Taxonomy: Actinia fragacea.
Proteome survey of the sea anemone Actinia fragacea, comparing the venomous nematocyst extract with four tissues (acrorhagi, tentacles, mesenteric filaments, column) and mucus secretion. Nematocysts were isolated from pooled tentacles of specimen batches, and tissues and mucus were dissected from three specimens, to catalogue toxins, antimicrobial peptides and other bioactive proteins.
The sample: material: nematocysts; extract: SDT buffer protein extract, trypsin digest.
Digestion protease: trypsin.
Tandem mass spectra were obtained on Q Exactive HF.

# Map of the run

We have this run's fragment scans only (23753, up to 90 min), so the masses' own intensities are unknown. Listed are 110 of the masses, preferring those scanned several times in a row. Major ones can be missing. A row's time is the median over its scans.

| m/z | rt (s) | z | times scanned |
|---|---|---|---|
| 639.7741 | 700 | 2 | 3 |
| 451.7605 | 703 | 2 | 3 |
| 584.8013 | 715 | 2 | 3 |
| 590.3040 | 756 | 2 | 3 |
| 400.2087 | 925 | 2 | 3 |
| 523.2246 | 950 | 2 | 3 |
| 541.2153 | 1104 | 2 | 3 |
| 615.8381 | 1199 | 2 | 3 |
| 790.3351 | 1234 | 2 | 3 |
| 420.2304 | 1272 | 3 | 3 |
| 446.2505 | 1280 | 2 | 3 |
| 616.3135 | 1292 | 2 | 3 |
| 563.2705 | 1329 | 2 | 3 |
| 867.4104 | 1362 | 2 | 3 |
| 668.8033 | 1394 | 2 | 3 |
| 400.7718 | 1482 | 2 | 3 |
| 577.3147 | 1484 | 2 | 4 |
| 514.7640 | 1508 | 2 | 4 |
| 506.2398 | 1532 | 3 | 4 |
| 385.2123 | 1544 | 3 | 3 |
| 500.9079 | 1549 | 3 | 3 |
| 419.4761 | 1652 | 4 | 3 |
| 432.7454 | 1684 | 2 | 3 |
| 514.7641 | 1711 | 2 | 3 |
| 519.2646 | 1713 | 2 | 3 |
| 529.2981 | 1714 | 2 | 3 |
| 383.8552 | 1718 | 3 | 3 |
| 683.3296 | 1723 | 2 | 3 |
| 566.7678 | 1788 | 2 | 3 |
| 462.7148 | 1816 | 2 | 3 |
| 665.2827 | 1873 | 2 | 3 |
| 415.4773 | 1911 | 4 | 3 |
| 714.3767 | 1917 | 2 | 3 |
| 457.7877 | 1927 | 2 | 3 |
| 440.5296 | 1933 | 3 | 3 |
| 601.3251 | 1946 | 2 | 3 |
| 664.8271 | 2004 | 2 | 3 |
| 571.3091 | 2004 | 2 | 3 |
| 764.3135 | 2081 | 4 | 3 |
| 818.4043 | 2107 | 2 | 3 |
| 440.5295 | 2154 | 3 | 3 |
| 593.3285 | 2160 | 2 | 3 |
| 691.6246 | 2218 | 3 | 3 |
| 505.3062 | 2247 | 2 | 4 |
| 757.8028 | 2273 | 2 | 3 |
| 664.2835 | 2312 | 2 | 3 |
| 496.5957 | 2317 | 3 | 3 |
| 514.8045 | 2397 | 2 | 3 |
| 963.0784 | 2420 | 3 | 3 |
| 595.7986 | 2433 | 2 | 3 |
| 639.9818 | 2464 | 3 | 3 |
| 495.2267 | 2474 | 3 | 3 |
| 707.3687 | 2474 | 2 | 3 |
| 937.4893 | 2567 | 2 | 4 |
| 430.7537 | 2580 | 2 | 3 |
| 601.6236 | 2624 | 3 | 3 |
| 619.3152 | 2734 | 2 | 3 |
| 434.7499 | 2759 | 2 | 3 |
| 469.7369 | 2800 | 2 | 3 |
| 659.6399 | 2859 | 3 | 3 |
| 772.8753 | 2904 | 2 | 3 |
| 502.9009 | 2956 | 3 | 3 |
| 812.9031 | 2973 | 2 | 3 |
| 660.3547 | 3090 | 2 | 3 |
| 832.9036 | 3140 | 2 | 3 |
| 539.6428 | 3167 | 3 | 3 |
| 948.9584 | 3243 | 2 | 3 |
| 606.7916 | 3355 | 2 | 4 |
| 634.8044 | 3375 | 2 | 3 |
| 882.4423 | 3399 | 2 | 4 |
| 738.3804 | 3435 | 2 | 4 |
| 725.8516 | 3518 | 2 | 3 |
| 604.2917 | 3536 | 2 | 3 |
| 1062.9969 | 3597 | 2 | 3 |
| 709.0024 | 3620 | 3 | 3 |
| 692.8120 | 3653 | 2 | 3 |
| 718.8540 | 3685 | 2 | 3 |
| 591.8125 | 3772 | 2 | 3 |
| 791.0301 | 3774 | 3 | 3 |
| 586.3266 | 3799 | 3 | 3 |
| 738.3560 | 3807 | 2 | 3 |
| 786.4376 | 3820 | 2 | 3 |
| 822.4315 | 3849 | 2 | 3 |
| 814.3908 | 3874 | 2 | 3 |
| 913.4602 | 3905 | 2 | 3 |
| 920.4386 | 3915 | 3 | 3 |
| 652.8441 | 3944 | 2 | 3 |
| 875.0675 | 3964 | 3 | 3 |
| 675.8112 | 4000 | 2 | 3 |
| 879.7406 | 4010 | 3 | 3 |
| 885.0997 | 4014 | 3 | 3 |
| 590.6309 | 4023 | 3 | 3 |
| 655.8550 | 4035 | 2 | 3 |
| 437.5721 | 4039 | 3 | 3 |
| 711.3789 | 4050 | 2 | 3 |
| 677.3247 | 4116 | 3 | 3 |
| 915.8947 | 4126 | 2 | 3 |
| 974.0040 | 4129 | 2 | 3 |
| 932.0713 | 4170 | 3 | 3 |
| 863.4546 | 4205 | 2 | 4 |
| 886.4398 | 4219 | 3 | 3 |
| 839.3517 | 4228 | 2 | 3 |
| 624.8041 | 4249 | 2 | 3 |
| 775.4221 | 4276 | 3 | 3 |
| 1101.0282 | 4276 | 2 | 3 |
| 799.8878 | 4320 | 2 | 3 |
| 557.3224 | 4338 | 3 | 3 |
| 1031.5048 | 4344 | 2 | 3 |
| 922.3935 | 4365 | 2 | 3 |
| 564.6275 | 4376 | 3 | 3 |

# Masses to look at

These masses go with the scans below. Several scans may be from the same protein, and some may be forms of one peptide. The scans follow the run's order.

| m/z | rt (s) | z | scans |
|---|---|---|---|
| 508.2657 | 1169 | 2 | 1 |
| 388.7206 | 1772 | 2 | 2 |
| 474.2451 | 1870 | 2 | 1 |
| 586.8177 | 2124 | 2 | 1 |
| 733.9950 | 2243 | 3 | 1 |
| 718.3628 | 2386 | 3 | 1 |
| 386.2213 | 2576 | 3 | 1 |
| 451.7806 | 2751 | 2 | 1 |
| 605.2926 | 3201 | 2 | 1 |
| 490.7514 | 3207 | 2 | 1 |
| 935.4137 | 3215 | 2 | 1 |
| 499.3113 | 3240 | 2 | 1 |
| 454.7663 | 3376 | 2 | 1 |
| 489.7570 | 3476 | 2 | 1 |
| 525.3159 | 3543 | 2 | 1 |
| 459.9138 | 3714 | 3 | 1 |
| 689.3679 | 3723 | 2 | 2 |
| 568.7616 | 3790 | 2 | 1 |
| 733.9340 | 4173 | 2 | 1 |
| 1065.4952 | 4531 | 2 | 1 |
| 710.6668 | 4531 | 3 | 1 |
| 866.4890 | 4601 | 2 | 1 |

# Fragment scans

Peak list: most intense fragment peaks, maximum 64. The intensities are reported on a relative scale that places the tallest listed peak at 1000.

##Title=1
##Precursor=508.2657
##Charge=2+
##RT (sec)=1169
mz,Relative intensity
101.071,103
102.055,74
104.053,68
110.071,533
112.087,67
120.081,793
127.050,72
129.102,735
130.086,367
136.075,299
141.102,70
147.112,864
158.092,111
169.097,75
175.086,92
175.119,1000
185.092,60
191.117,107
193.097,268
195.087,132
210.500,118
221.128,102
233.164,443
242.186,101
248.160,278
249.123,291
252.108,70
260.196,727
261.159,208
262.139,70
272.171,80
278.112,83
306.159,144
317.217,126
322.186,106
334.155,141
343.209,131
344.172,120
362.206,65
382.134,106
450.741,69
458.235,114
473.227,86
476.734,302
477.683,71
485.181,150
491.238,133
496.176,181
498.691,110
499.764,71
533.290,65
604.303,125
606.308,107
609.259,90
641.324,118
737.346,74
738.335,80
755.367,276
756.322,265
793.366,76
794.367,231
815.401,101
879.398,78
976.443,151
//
Peak annotations: y1 +K = 147.112 | y2 +I = 260.196 | y5 +HED = 641.324 | y6 +N = 755.367 | b2 +FL = 261.159 | b6 = 756.322 | y1-H2O = 129.102 | y1-NH3 = 130.086 | y2-H2O = 242.186 | a2 = 233.164 | internal-HED = 382.134 | internal-NHED = 496.176 | imm E = 102.055 | imm H = 110.071 | imm F = 120.081
ID: FLNHEDIK (prob. 98%)

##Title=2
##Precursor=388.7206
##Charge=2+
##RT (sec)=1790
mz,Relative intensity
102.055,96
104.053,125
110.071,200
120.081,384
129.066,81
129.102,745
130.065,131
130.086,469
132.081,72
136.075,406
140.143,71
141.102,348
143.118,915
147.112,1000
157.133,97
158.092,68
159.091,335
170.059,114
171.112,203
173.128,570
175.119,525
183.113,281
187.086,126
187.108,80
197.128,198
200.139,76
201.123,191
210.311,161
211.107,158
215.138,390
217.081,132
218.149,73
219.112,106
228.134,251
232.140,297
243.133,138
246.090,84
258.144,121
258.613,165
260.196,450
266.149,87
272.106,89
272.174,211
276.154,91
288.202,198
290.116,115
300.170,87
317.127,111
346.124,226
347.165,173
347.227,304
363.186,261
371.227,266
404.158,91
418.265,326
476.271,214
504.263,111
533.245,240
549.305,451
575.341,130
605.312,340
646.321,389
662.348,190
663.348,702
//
Peak annotations: none made
ID: no peptide assigned

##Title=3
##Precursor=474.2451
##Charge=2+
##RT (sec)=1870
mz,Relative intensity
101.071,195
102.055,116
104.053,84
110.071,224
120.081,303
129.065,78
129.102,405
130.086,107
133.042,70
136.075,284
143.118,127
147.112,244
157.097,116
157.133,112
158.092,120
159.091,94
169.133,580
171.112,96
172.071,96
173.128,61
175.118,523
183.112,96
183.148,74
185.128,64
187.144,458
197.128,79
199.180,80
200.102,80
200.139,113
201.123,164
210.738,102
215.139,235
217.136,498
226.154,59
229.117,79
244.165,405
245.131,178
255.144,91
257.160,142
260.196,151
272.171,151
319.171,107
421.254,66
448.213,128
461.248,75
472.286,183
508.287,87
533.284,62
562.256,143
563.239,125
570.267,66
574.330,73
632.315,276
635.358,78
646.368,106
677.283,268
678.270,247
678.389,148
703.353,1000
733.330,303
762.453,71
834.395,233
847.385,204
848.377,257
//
Peak annotations: y1 +R = 175.118 | y2 +P = 272.171 | y4 +SL = 472.286 | y5 +C[Carbamidomethyl] = 632.315 | y6 +A = 703.353 | y7 +M = 834.395 | b2 +LM = 245.131 | y1-NH3 = 158.092 | y2-NH3 = 255.144 | a2 = 217.136 | imm M = 104.053 | imm C(cam) = 133.042
ID: LMAC[Carbamidomethyl]SLPR (prob. 99%)

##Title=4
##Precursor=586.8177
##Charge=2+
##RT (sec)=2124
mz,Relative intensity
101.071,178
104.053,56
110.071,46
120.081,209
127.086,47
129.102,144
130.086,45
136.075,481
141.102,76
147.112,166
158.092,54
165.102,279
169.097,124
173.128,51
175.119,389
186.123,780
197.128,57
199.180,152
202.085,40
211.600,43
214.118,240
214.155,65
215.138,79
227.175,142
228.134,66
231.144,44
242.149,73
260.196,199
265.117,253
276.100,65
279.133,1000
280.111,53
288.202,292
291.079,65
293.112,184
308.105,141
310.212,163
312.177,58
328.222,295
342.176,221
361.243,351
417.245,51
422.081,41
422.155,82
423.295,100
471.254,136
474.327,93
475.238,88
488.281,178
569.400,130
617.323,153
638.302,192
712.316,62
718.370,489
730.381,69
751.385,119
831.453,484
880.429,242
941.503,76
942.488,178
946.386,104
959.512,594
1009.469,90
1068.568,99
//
Peak annotations: y1 +R = 175.119 | y2 +I = 288.202 | y3 +E = 417.245 | y4 +A = 488.281 | y5 +E = 617.323 | y6 +T = 718.370 | y7 +L = 831.453 | y8 +Q = 959.512 | b2 +NV = 214.118 | b3 +Q = 342.176 | y1-NH3 = 158.092 | y4-NH3 = 471.254 | y8-H2O = 941.503 | y8-NH3 = 942.488 | a2 = 186.123 | imm Q = 101.071
ID: NVQLTEAEIR (prob. 99%)

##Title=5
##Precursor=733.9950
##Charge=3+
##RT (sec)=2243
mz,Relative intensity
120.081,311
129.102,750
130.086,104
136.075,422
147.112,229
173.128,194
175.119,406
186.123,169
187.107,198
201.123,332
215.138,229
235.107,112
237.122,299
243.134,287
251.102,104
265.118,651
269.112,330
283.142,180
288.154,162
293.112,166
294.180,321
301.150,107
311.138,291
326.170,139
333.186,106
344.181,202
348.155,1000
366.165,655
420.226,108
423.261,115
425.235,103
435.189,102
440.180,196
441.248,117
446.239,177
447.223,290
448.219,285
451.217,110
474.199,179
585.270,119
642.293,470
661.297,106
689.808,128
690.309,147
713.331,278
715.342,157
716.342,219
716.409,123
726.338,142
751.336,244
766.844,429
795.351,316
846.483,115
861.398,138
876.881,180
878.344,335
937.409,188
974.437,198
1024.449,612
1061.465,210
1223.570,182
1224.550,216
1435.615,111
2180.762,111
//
Peak annotations: y1 +R = 175.119 | y3 +AS = 333.186 | y5 +HD = 585.270 | y6 +G = 642.293 | y7 +A = 713.331 | y9 +NF = 974.437 | y10 +S = 1061.465 | y11 +Y = 1224.550 | y12^2 +P = 661.297 | y13^2 +G = 689.808 | y14 +G = 1435.615 | y15^2 +P = 766.844 | y16^2 +G = 795.351 | b2 +GK = 186.123 | b3 +D = 301.150 | b4 +F = 448.219 | b17^2 = 876.881 | b3-H2O = 283.142 | b9-H2O = 861.398 | a4 = 420.226 | internal-PYS = 348.155 | imm F = 120.081 | imm Y = 136.075 | y13^2 13C = 690.309
ID: GKDFYGPGGPYSNFAGHDASR (prob. 90%)
Probable co-eluting peptide: LETVSWSC[Carbamidomethyl]QASAK (2+), giving y1 = 147.112 | b2 = 243.134 | b3 = 344.181 | y7 = 751.336 | y8 = 937.409 | y9 = 1024.449

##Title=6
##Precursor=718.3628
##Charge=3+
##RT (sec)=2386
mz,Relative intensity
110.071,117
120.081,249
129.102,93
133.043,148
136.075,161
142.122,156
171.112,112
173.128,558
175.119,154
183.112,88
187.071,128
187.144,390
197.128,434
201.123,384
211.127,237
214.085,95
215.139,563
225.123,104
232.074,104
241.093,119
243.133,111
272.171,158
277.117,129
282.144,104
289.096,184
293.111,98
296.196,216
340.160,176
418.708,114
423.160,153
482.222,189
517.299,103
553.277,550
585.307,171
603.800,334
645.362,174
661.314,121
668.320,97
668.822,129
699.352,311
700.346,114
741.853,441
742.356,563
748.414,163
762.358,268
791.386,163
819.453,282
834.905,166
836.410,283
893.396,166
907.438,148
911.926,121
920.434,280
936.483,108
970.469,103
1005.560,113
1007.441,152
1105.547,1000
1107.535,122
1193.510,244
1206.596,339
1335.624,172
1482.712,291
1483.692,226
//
Peak annotations: y1 +R = 175.119 | y2 +P = 272.171 | y6 = 585.307 | y7 +N = 699.352 | y8 +H = 836.410 | y8^2 = 418.708 | y9 +A = 907.438 | y11 +PT = 1105.547 | y11^2 = 553.277 | y12 +T = 1206.596 | y12^2 = 603.800 | y13 +E = 1335.624 | y13^2 = 668.320 | y14 +F = 1482.712 | y14^2 = 741.853 | y15^2 +V = 791.386 | y16^2 +S = 834.905 | y18^2 +GN = 920.434 | b2 +IT = 215.139 | y18-NH3^2 = 911.926 | b2-H2O = 197.128 | b3-H2O = 296.196 | a2 = 187.144 | internal-TV-CO = 173.128 | internal-TV-H2O = 183.112 | internal-TV = 201.123 | internal-FE = 277.117 | imm H = 110.071 | imm F = 120.081 | y13^2 13C = 668.822 | y14^2 13C = 742.356
ID: ITVGNSVFETPTAHNGAANPR (prob. 99%)

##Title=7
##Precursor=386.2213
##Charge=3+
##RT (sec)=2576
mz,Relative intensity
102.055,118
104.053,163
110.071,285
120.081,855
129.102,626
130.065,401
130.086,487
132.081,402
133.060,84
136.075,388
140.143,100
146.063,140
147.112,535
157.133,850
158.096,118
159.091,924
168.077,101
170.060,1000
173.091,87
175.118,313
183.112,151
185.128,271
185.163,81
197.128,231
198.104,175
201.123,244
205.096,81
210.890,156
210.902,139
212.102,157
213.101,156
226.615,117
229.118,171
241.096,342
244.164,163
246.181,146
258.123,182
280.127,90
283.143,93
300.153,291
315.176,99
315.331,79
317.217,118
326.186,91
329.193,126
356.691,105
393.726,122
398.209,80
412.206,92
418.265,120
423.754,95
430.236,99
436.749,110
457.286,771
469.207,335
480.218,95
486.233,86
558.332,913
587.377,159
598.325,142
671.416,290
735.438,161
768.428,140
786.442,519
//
Peak annotations: y1 +K = 147.112 | y2 +P = 244.164 | y4 +GR = 457.286 | y5 +T = 558.332 | y6 +L = 671.416 | y7 +D = 786.442 | y7^2 = 393.726 | b2 +WA = 258.123 | b4 +ID = 486.233 | y1-H2O = 129.102 | y1-NH3 = 130.086 | y7-H2O = 768.428 | internal-AID = 300.153 | internal-TGR = 315.176 | imm W = 159.091
ID: WAIDLTGRPK (prob. 99%)

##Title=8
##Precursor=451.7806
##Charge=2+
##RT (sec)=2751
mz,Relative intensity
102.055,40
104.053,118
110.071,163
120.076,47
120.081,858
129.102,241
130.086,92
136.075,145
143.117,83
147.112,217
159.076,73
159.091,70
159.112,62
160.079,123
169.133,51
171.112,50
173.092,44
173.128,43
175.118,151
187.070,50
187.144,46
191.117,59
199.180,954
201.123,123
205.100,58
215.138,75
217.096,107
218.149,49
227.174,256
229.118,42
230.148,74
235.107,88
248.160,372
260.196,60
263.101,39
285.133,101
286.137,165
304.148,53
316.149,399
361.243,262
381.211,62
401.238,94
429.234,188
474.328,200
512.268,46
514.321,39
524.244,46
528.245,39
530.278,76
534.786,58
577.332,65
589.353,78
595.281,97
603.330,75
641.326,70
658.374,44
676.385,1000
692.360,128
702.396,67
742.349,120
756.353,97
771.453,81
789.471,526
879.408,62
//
Peak annotations: y1 +K = 147.112 | y2 +T = 248.160 | y3 +L = 361.243 | y4 +I = 474.328 | y5 +D = 589.353 | y6 +S = 676.385 | y7 +L = 789.471 | b2 +IL = 227.174 | b4 +SD = 429.234 | y1-H2O = 129.102 | y1-NH3 = 130.086 | y2-H2O = 230.148 | y6-H2O = 658.374 | y7-H2O = 771.453 | a2 = 199.180 | a4 = 401.238 | internal-LS-CO = 173.128 | internal-LT-CO = 187.144 | internal-LS = 201.123 | internal-LT = 215.138 | internal-DI = 229.118 | internal-LSD = 316.149
ID: ILSDILTK (prob. 99%)

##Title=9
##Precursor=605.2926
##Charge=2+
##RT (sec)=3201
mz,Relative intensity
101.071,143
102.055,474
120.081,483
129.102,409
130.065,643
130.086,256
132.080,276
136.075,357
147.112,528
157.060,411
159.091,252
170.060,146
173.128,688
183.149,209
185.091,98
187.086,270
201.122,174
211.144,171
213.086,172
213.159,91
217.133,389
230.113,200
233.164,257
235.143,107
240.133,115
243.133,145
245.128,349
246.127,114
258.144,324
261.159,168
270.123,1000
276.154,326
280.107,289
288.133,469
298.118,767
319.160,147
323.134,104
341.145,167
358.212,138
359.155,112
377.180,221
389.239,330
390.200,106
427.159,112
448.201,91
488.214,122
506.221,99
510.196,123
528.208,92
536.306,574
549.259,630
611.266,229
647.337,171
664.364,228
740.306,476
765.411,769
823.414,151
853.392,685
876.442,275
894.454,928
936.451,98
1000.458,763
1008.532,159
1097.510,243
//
Peak annotations: y1 +K = 147.112 | y2 +E = 276.154 | y3 +L = 389.239 | y4 +F = 536.306 | y5 +Q = 664.364 | y6 +T = 765.411 | y7 +E = 894.454 | y1-H2O = 129.102 | y1-NH3 = 130.086 | y2-H2O = 258.144 | y5-NH3 = 647.337 | y7-H2O = 876.442 | b2-H2O = 298.118 | b3-H2O = 427.159 | b4-H2O = 528.208 | a1 = 102.055 | a2 = 288.133 | internal-ETQ-H2O = 341.145 | internal-ETQ = 359.155 | internal-TQF = 377.180 | internal-FLE = 390.200 | internal-ETQF = 506.221 | imm Q = 101.071 | imm F = 120.081 | imm W = 159.091
ID: EWETQFLEK (prob. 99%)
Probable co-eluting peptide: LPFIEYEGDK (2+), giving b2 = 211.144 | y3 = 319.160 | b3 = 358.212 | y4 = 448.201 | y5 = 611.266 | y6 = 740.306 | y7 = 853.392 | y8 = 1000.458 | y9 = 1097.510

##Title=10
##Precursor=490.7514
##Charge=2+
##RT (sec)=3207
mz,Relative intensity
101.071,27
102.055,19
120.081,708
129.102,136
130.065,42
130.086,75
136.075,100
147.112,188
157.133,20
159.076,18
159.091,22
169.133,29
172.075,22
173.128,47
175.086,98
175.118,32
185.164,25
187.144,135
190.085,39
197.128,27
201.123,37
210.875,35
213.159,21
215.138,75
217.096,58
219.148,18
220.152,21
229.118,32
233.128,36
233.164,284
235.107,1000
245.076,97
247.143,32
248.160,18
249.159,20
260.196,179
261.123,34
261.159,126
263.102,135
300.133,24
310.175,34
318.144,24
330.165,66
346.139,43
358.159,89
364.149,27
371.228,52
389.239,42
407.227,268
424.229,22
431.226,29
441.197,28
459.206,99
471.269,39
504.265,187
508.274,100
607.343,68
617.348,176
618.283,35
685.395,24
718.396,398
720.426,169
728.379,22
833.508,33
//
Peak annotations: y1 +K = 147.112 | y2 +L = 260.196 | y3 +E = 389.239 | y4 +D = 504.265 | y5 +I = 617.348 | y6 +T = 718.396 | b2 +DF = 263.102 | b3 +T = 364.149 | y1-H2O = 129.102 | y1-NH3 = 130.086 | y3-H2O = 371.228 | y7-H2O^2 = 424.229 | b3-H2O = 346.139 | a2 = 235.107 | internal-TI-CO = 187.144 | internal-TI-H2O = 197.128 | internal-ID-CO = 201.123 | internal-TI = 215.138 | internal-ID = 229.118 | internal-DE = 245.076 | internal-TID = 330.165 | internal-IDE = 358.159 | internal-TIDE = 459.206 | imm E = 102.055 | imm F = 120.081
ID: DFTIDELK (prob. 99%)

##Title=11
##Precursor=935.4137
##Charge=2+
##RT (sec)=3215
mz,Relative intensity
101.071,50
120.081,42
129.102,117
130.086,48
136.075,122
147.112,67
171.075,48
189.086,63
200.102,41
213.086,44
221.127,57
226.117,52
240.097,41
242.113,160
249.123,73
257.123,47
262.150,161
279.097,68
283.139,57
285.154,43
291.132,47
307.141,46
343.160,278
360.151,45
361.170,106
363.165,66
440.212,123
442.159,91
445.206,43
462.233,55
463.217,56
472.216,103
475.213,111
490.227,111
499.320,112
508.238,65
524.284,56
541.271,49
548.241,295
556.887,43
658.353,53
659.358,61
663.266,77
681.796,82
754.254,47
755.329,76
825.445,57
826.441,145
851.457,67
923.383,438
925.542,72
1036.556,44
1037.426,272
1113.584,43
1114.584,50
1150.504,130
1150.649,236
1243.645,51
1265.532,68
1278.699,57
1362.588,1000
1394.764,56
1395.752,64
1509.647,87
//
Peak annotations: y2 +SR = 262.150 | y5 +GND = 548.241 | y6 +D = 663.266 | y8 +PY = 923.383 | y9 +N = 1037.426 | y10 +I = 1150.504 | y11 +D = 1265.532 | y12 +P = 1362.588 | y12^2 = 681.796 | y13 +F = 1509.647 | y13^2 = 755.329 | b2 +TS = 189.086 | b4 +AT = 361.170 | b5 +F = 508.238 | y3-NH3 = 360.151 | b2-H2O = 171.075 | b3-H2O = 242.113 | b4-H2O = 343.160 | b5-H2O = 490.227 | internal-PD = 213.086 | internal-TF-CO = 221.127 | internal-TF = 249.123 | internal-YD = 279.097 | internal-PDIN = 440.212 | imm F = 120.081 | imm Y = 136.075
ID: TSATFPDINPYDGNDSR (prob. 99%)

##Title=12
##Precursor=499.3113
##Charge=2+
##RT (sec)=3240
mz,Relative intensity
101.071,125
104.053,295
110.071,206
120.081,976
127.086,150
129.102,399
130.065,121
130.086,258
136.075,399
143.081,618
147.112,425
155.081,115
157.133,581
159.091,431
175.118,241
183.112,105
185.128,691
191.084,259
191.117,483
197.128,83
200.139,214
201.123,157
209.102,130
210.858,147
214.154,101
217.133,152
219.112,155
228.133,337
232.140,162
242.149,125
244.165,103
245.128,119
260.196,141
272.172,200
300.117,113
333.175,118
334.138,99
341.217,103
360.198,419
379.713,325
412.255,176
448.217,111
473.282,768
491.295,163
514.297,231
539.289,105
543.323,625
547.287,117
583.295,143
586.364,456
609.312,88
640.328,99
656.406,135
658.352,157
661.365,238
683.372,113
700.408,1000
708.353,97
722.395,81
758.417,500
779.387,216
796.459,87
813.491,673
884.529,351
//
Peak annotations: y1 +R = 175.118 | y2 +G = 232.140 | y3 +Q = 360.198 | y4 +L = 473.282 | y5 +I = 586.364 | y6 +N = 700.408 | y7 +L = 813.491 | y8 +A = 884.529 | b2 +LA = 185.128 | b4 +LN = 412.255 | y7-NH3 = 796.459 | a2 = 157.133 | internal-LNI = 341.217 | imm Q = 101.071
ID: LALNILQGR (prob. 99%)

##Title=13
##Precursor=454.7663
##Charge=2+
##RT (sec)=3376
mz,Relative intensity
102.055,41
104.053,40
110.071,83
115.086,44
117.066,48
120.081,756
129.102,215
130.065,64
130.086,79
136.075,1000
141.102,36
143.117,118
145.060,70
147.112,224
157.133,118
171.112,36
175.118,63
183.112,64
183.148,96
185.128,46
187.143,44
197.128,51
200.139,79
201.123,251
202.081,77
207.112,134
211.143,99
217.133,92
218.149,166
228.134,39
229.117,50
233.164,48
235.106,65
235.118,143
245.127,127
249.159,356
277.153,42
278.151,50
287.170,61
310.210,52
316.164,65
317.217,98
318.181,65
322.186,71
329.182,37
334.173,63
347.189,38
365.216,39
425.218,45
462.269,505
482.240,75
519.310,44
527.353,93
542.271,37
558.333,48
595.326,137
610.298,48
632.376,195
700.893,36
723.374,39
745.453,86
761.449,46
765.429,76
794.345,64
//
Peak annotations: y1 +K = 147.112 | y2 +A = 218.149 | y3 +F = 365.216 | y4 +P = 462.269 | y6 +GI = 632.376 | y7 +L = 745.453 | b2 +YL = 277.153 | b3 +G = 334.173 | y1-H2O = 129.102 | y1-NH3 = 130.086 | y2-H2O = 200.139 | y2-NH3 = 201.123 | y5-NH3 = 558.333 | b3-H2O = 316.164 | a2 = 249.159 | internal-LG-CO = 143.117 | internal-LG = 171.112 | internal-IP-CO = 183.148 | internal-IP = 211.143 | internal-PF-CO = 217.133 | internal-PF = 245.127 | imm F = 120.081 | imm Y = 136.075
ID: YLGIPFAK (prob. 99%)

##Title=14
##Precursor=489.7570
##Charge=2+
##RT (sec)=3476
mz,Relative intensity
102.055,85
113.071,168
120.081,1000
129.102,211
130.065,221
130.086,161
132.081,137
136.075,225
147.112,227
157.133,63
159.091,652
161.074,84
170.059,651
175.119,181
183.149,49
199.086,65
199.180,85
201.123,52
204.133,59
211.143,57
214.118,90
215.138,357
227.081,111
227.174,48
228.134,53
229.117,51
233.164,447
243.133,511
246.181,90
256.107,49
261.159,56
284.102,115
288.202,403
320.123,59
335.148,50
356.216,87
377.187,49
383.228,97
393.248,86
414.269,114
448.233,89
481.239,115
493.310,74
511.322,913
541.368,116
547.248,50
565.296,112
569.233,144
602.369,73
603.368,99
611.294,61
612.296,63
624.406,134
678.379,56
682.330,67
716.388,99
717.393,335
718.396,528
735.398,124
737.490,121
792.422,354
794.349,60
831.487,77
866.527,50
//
Peak annotations: y1 +K = 147.112 | y2 +V = 246.181 | y3 +F = 393.248 | y5 +GD = 565.296 | y6 +L = 678.379 | y7 +G = 735.398 | y8 +G = 792.422 | y1-H2O = 129.102 | y1-NH3 = 130.086 | y7-H2O = 717.393 | precursor-NH3^2 = 481.239 | internal-GGL = 228.134 | internal-GDF = 320.123 | imm F = 120.081 | imm W = 159.091
ID: WGGLGDFVK (prob. 99%)

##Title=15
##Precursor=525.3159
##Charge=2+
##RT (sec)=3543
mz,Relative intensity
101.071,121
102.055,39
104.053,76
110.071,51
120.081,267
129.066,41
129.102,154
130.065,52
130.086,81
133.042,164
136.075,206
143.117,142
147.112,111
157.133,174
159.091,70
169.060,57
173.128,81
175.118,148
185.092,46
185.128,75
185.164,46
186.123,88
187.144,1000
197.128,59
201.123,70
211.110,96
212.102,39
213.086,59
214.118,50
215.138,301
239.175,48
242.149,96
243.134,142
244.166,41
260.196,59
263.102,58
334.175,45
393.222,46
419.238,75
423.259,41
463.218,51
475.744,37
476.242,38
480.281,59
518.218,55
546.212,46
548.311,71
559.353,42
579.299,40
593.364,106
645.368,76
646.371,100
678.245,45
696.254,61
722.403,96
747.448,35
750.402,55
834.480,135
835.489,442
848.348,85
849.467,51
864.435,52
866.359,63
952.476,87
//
Peak annotations: y1 +K = 147.112 | y2 +L = 260.196 | y3 +Y = 423.259 | y4 +G = 480.281 | y5 +I = 593.364 | y6 +E = 722.403 | y7 +L = 835.489 | b2 +TI = 215.138 | y1-H2O = 129.102 | y1-NH3 = 130.086 | b2-H2O = 197.128 | a2 = 187.144 | internal-IGY = 334.175 | internal-EIGY = 463.218 | imm E = 102.055 | imm Y = 136.075
ID: TILEIGYLK (prob. 99%)

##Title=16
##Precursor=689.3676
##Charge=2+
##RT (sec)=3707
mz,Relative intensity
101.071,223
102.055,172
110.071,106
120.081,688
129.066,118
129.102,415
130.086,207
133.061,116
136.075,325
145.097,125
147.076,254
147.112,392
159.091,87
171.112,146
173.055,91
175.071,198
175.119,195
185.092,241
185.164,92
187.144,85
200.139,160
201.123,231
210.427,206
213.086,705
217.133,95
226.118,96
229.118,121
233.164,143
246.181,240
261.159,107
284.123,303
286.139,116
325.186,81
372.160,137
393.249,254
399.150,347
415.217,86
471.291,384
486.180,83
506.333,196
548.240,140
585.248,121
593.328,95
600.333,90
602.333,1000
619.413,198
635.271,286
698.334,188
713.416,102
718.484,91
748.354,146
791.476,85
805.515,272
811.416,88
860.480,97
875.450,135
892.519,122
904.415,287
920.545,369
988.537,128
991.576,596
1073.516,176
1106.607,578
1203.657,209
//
Peak annotations: y1 +K = 147.112 | y2 +V = 246.181 | y3 +F = 393.249 | y4 +L = 506.333 | y5 +I = 619.413 | y6 +V = 718.484 | y7 +S = 805.515 | y8 +D = 920.545 | y9 +A = 991.576 | y10 +D = 1106.607 | y11 +P = 1203.657 | y11^2 = 602.333 | b2 +SS = 175.071 | y1-H2O = 129.102 | y1-NH3 = 130.086 | y11-H2O^2 = 593.328 | a2 = 147.076 | internal-SP = 185.092 | internal-PD = 213.086 | internal-LF-CO = 233.164 | internal-LF = 261.159 | internal-PDA = 284.123 | internal-PDAD = 399.150 | internal-DSVI = 415.217 | internal-PDADS = 486.180 | internal-PDADSV = 585.248 | imm F = 120.081
ID: SSPDADSVILFVK (prob. 99%)

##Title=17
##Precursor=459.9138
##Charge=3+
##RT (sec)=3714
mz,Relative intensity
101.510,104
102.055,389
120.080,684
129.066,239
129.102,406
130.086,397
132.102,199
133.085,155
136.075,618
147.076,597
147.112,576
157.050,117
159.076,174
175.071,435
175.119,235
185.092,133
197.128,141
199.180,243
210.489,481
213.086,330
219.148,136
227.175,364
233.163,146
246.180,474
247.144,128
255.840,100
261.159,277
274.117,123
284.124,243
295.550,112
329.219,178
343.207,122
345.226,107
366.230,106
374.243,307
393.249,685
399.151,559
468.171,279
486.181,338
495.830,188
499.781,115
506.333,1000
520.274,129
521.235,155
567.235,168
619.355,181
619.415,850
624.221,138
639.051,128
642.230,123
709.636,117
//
The same neutral mass as scan 16, at another charge and at about the same time. Shared peaks include that scan's b2, y1, y2, y3, y4 and y5.
Peak annotations: y1 +K = 147.112 | y2 +V = 246.180 | y3 +F = 393.249 | y3^2 = 197.128 | y4 +L = 506.333 | y5 +I = 619.415 | b2 +SS = 175.071 | y1-H2O = 129.102 | y1-NH3 = 130.086 | b7-H2O = 642.230 | a2 = 147.076 | internal-SP = 185.092 | internal-IL-CO = 199.180 | internal-PD = 213.086 | internal-FV-CO = 219.148 | internal-IL = 227.175 | internal-LF-CO = 233.163 | internal-FV = 247.144 | internal-LF = 261.159 | internal-PDA = 284.124 | internal-ILF = 374.243 | internal-PDAD = 399.151 | internal-PDADS = 486.181 | imm F = 120.080
ID: SSPDADSVILFVK (prob. 99%)

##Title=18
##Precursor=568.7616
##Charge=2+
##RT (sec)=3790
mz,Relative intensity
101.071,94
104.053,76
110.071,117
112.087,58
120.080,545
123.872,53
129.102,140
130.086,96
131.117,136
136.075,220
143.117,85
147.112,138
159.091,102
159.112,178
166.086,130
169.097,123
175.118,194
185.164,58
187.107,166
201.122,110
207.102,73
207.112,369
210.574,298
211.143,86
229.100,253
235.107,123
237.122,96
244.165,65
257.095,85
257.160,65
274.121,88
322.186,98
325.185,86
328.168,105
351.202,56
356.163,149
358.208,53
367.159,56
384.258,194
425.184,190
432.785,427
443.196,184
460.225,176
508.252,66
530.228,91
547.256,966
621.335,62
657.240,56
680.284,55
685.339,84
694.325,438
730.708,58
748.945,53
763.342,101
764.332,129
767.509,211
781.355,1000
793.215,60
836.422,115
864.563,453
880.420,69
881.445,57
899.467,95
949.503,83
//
Peak annotations: y1 +R = 175.118 | y4 +NNG = 460.225 | y5 +S = 547.256 | y6 +F = 694.325 | y7 +S = 781.355 | y8 +V = 880.420 | b2 +C[Pyro-carbamidomethyl]L = 257.095 | b3 +V = 356.163 | b4 +S = 443.196 | y5-NH3 = 530.228 | y7-H2O = 763.342 | y7-NH3 = 764.332 | b4-H2O = 425.184 | a2 = 229.100 | a3 = 328.168 | internal-VS-CO = 159.112 | internal-VS-H2O = 169.097 | internal-VS = 187.107 | internal-SF-CO = 207.112 | internal-SF = 235.107 | imm R-NH3 = 112.087 | imm F = 120.080
ID: C[Pyro-carbamidomethyl]LVSFSNNGR (prob. 75%)

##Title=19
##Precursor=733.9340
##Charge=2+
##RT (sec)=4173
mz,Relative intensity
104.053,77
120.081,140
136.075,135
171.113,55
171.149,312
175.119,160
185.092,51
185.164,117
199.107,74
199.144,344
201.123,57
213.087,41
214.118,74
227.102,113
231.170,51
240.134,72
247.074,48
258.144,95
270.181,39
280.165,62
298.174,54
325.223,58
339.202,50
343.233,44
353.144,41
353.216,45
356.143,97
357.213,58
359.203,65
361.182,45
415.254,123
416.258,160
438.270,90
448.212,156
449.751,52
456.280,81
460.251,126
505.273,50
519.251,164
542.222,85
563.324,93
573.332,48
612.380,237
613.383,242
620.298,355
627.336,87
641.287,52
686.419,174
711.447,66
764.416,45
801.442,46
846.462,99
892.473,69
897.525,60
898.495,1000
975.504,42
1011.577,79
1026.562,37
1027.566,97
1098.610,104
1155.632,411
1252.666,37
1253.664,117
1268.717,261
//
Peak annotations: y1 +R = 175.119 | y3 +PS = 359.203 | y4 +T = 460.251 | y5 +I = 573.332 | y6 +L = 686.419 | y7 +D = 801.442 | y8 +P = 898.495 | y8^2 = 449.751 | y9 +L = 1011.577 | y10 +S = 1098.610 | y11 +G = 1155.632 | y12 +I = 1268.717 | b2 +VV = 199.144 | b5 +IGS = 456.280 | b5-H2O = 438.270 | a2 = 171.149 | internal-IG = 171.113 | internal-PS = 185.092 | internal-TP = 199.107 | internal-SL = 201.123 | internal-PD = 213.087 | internal-IGS-H2O = 240.134 | internal-IGS = 258.144 | internal-VIG = 270.181 | internal-SLP-H2O = 280.165 | internal-SLP = 298.174 | internal-VIGS = 357.213
ID: VVIGSLPDLITPSR (prob. 99%)

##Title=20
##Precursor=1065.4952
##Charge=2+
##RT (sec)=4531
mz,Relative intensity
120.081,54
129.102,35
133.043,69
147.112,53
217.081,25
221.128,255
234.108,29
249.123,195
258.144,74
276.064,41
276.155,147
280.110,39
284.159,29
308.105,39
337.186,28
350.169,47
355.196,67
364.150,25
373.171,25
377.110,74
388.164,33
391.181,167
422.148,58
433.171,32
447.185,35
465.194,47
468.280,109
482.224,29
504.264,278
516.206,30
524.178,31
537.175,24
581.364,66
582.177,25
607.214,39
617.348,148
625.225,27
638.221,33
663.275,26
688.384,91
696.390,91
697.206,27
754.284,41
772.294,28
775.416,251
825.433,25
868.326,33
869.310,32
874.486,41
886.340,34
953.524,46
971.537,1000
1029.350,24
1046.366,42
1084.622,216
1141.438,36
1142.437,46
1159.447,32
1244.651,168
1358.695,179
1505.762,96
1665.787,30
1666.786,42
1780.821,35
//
Peak annotations: y1 +K = 147.112 | y2 +E = 276.155 | y3 +D = 391.181 | y4 +L = 504.264 | y5 +I = 617.348 | y6 +A = 688.384 | y7 +S = 775.416 | y8 +V = 874.486 | y9 +P = 971.537 | y10 +L = 1084.622 | y11 +C[Carbamidomethyl] = 1244.651 | y12 +N = 1358.695 | y13 +F = 1505.762 | y14 +C[Carbamidomethyl] = 1665.787 | y15 +D = 1780.821 | b2 +TF = 249.123 | b3 +T = 350.169 | b4 +D = 465.194 | b5 +C[Carbamidomethyl] = 625.225 | b6 +F = 772.294 | b7 +N = 886.340 | b8 +C[Carbamidomethyl] = 1046.366 | b9 +L = 1159.447 | y1-H2O = 129.102 | y2-H2O = 258.144 | y3-H2O = 373.171 | y9-H2O = 953.524 | b4-H2O = 447.185 | b5-H2O = 607.214 | b6-H2O = 754.284 | b7-H2O = 868.326 | b7-NH3 = 869.310 | b9-H2O = 1141.438 | a2 = 221.128 | internal-TD = 217.081 | internal-DC[Carbamidomethyl] = 276.064 | internal-C[Carbamidomethyl]F-CO = 280.110 | internal-PVS = 284.159 | internal-C[Carbamidomethyl]F = 308.105 | internal-PVSA = 355.196 | internal-FTD = 364.150 | internal-TDC[Carbamidomethyl] = 377.110 | internal-NC[Carbamidomethyl]L = 388.164 | internal-C[Carbamidomethyl]FN = 422.148 | internal-PVSAI = 468.280 | internal-FTDC[Carbamidomethyl] = 524.178 | internal-DC[Carbamidomethyl]FN = 537.175 | internal-PVSAIL = 581.364 | internal-C[Carbamidomethyl]FNC[Carbamidomethyl] = 582.177 | imm F = 120.081 | imm C(cam) = 133.043 | b9-H2O 13C = 1142.437 | y14 13C = 1666.786
ID: TFTDC[Carbamidomethyl]FNC[Carbamidomethyl]LPVSAILDEK (prob. 99%)

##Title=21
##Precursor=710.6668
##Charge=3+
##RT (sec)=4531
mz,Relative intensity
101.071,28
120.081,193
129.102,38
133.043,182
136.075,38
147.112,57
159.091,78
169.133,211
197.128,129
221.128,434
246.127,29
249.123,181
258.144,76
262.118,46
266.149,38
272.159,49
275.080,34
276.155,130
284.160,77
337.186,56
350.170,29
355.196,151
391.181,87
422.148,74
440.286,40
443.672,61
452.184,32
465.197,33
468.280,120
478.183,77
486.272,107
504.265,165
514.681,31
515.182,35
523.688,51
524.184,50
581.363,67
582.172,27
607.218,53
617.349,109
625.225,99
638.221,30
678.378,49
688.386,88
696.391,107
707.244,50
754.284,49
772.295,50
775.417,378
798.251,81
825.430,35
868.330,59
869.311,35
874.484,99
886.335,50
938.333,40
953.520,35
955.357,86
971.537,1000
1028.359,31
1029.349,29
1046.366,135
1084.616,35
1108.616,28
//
Same neutral mass as scan 20, in a different charge state and at about the same time. The peaks in common include scan 20's y3, y4, y5, y6, y7, y8, y9 and y10.
Peak annotations: y1 +K = 147.112 | y2 +E = 276.155 | y3 +D = 391.181 | y4 +L = 504.265 | y5 +I = 617.349 | y6 +A = 688.386 | y7 +S = 775.417 | y8 +V = 874.484 | y9 +P = 971.537 | y9^2 = 486.272 | y10 +L = 1084.616 | b2 +TF = 249.123 | b3 +T = 350.170 | b4 +D = 465.197 | b5 +C[Carbamidomethyl] = 625.225 | b6 +F = 772.295 | b7 +N = 886.335 | b8 +C[Carbamidomethyl] = 1046.366 | y1-H2O = 129.102 | y2-H2O = 258.144 | y9-H2O = 953.520 | b5-H2O = 607.218 | b6-H2O = 754.284 | b7-H2O = 868.330 | b7-NH3 = 869.311 | b8-H2O = 1028.359 | b8-NH3 = 1029.349 | a2 = 221.128 | internal-PV-CO = 169.133 | internal-PV = 197.128 | internal-FN = 262.118 | internal-PVS-H2O = 266.149 | internal-SAI = 272.159 | internal-NC[Carbamidomethyl] = 275.080 | internal-PVS = 284.160 | internal-PVSA = 355.196 | internal-C[Carbamidomethyl]FN = 422.148 | internal-PVSAI = 468.280 | internal-PVSAIL = 581.363 | imm F = 120.081 | imm C(cam) = 133.043
ID: TFTDC[Carbamidomethyl]FNC[Carbamidomethyl]LPVSAILDEK (prob. 99%)

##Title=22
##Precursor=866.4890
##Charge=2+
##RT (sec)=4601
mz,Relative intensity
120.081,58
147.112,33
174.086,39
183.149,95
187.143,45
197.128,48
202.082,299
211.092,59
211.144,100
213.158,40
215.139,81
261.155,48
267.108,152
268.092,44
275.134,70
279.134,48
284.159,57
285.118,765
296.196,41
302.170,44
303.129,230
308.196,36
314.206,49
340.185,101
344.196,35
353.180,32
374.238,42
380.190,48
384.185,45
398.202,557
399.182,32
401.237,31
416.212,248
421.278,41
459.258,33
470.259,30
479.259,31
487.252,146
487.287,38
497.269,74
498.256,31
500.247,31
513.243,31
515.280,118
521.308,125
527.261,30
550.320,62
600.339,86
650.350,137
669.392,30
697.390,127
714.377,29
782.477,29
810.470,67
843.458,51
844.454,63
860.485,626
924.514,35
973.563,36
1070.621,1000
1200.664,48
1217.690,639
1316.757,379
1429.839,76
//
Peak annotations: y1 +K = 147.112 | y2 +N = 261.155 | y3 +L = 374.238 | y4 +F = 521.308 | y5 +E = 650.350 | y7 +PI = 860.485 | y8 +L = 973.563 | y8^2 = 487.287 | y9 +P = 1070.621 | y10 +F = 1217.690 | y11 +V = 1316.757 | y12 +I = 1429.839 | b2 +NS = 202.082 | b3 +T = 303.129 | b4 +I = 416.212 | b5 +V = 515.280 | y7-NH3 = 843.458 | y10-NH3 = 1200.664 | y10-H2O^2 = 600.339 | b3-H2O = 285.118 | b4-H2O = 398.202 | b4-NH3 = 399.182 | b5-H2O = 497.269 | b5-NH3 = 498.256 | a2 = 174.086 | a3 = 275.134 | internal-PL-CO = 183.149 | internal-TI-CO = 187.143 | internal-TI-H2O = 197.128 | internal-PL = 211.144 | internal-IV = 213.158 | internal-TI = 215.139 | internal-STI-H2O = 284.159 | internal-TIV-H2O = 296.196 | internal-STI = 302.170 | internal-PLP = 308.196 | internal-TIV = 314.206 | internal-PIE = 340.185 | internal-VFP = 344.196 | internal-STIV = 401.237 | internal-PLPI = 421.278 | internal-PIEF = 487.252 | internal-PLPIE = 550.320 | internal-PLPIEF = 697.390 | internal-PIEFLN = 714.377 | imm F = 120.081
ID: NSTIVFPLPIEFLNK (prob. 99%)

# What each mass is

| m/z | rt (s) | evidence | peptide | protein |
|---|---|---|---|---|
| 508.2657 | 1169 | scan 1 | FLNHEDIK | Uncharacterized protein ZK1073.1-like (A0A6P8IKT5) |
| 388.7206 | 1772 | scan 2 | not assigned | - |
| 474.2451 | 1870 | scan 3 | LMAC[Carbamidomethyl]SLPR | Toll-interacting protein-like (A0A6P8HR13) |
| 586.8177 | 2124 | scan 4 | NVQLTEAEIR | Serine/threonine-protein phosphatase (A0A6P8HCM8) |
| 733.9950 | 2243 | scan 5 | GKDFYGPGGPYSNFAGHDASR | Membrane-associated progesterone receptor component 1-like (A0A6P8HII7) |
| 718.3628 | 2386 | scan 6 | ITVGNSVFETPTAHNGAANPR | Toll-interacting protein-like (A0A6P8HR13) |
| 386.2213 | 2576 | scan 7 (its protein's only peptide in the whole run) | WAIDLTGRPK | ER membrane protein complex subunit 4 (A0A6P8HWB4) (rests on one peptide) |
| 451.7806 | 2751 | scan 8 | ILSDILTK | Band 7 protein AGAP004871-like (A0A6P8ITX9) |
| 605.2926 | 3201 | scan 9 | EWETQFLEK | Membrane-associated progesterone receptor component 1-like (A0A6P8HII7) |
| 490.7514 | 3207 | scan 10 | DFTIDELK | Membrane-associated progesterone receptor component 1-like (A0A6P8HII7) |
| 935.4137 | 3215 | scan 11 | TSATFPDINPYDGNDSR | Uncharacterized nucleolar protein C2C4.08-like (A0A6P8J2M6) |
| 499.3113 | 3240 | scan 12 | LALNILQGR | Uncharacterized nucleolar protein C2C4.08-like (A0A6P8J2M6) |
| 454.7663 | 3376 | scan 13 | YLGIPFAK | Carboxylic ester hydrolase (A0A6P8I2T5) |
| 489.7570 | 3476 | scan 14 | WGGLGDFVK | Lysosomal alpha-glucosidase-like (A0A6P8J4W8) |
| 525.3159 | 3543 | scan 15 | TILEIGYLK | Uncharacterized nucleolar protein C2C4.08-like (A0A6P8J2M6) |
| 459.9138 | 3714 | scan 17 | SSPDADSVILFVK | Translocon-associated protein subunit alpha (A0A6P8IVP0) |
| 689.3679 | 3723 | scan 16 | SSPDADSVILFVK | Translocon-associated protein subunit alpha (A0A6P8IVP0) |
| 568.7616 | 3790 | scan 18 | C[Pyro-carbamidomethyl]LVSFSNNGR (uncertain) | Translocon-associated protein subunit alpha (A0A6P8IVP0), if the peptide is right |
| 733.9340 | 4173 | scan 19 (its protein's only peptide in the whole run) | VVIGSLPDLITPSR | Cleavage and polyadenylation specificity factor subunit CG7185-like isoform X1 (A0A6P8HUZ3) (rests on one peptide) |
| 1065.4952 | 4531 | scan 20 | TFTDC[Carbamidomethyl]FNC[Carbamidomethyl]LPVSAILDEK | Serine/threonine-protein phosphatase (A0A6P8HCM8) |
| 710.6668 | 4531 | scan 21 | TFTDC[Carbamidomethyl]FNC[Carbamidomethyl]LPVSAILDEK | Serine/threonine-protein phosphatase (A0A6P8HCM8) |
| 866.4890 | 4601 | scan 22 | NSTIVFPLPIEFLNK | Band 7 protein AGAP004871-like (A0A6P8ITX9) |

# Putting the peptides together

- Scans 3 and 6: 2 peptides of Toll-interacting protein-like (LOC116294132, A0A6P8HR13, Actinia tenebrosa). These scans cover residues 93-113 and 117-124 of its 290 residues.
- Scans 4, 20 and 21: 2 peptides of Serine/threonine-protein phosphatase (LOC116287876, A0A6P8HCM8, Actinia tenebrosa). These scans cover residues 27-36 and 151-168 of its 328 residues.
- Scans 5, 9 and 10: 3 peptides of Membrane-associated progesterone receptor component 1-like (LOC116289584, A0A6P8HII7, Actinia tenebrosa). These scans cover residues 60-67, 91-111 and 143-151 of its 185 residues.
- Scans 8 and 22: 2 peptides of Band 7 protein AGAP004871-like (LOC116304132, A0A6P8ITX9, Actinia tenebrosa). These scans cover residues 199-206 and 304-318 of its 321 residues.
- Scans 11, 12 and 15: 3 peptides of Uncharacterized nucleolar protein C2C4.08-like (LOC116306413, A0A6P8J2M6, Actinia tenebrosa). These scans cover residues 83-99, 169-177 and 266-274 of its 324 residues.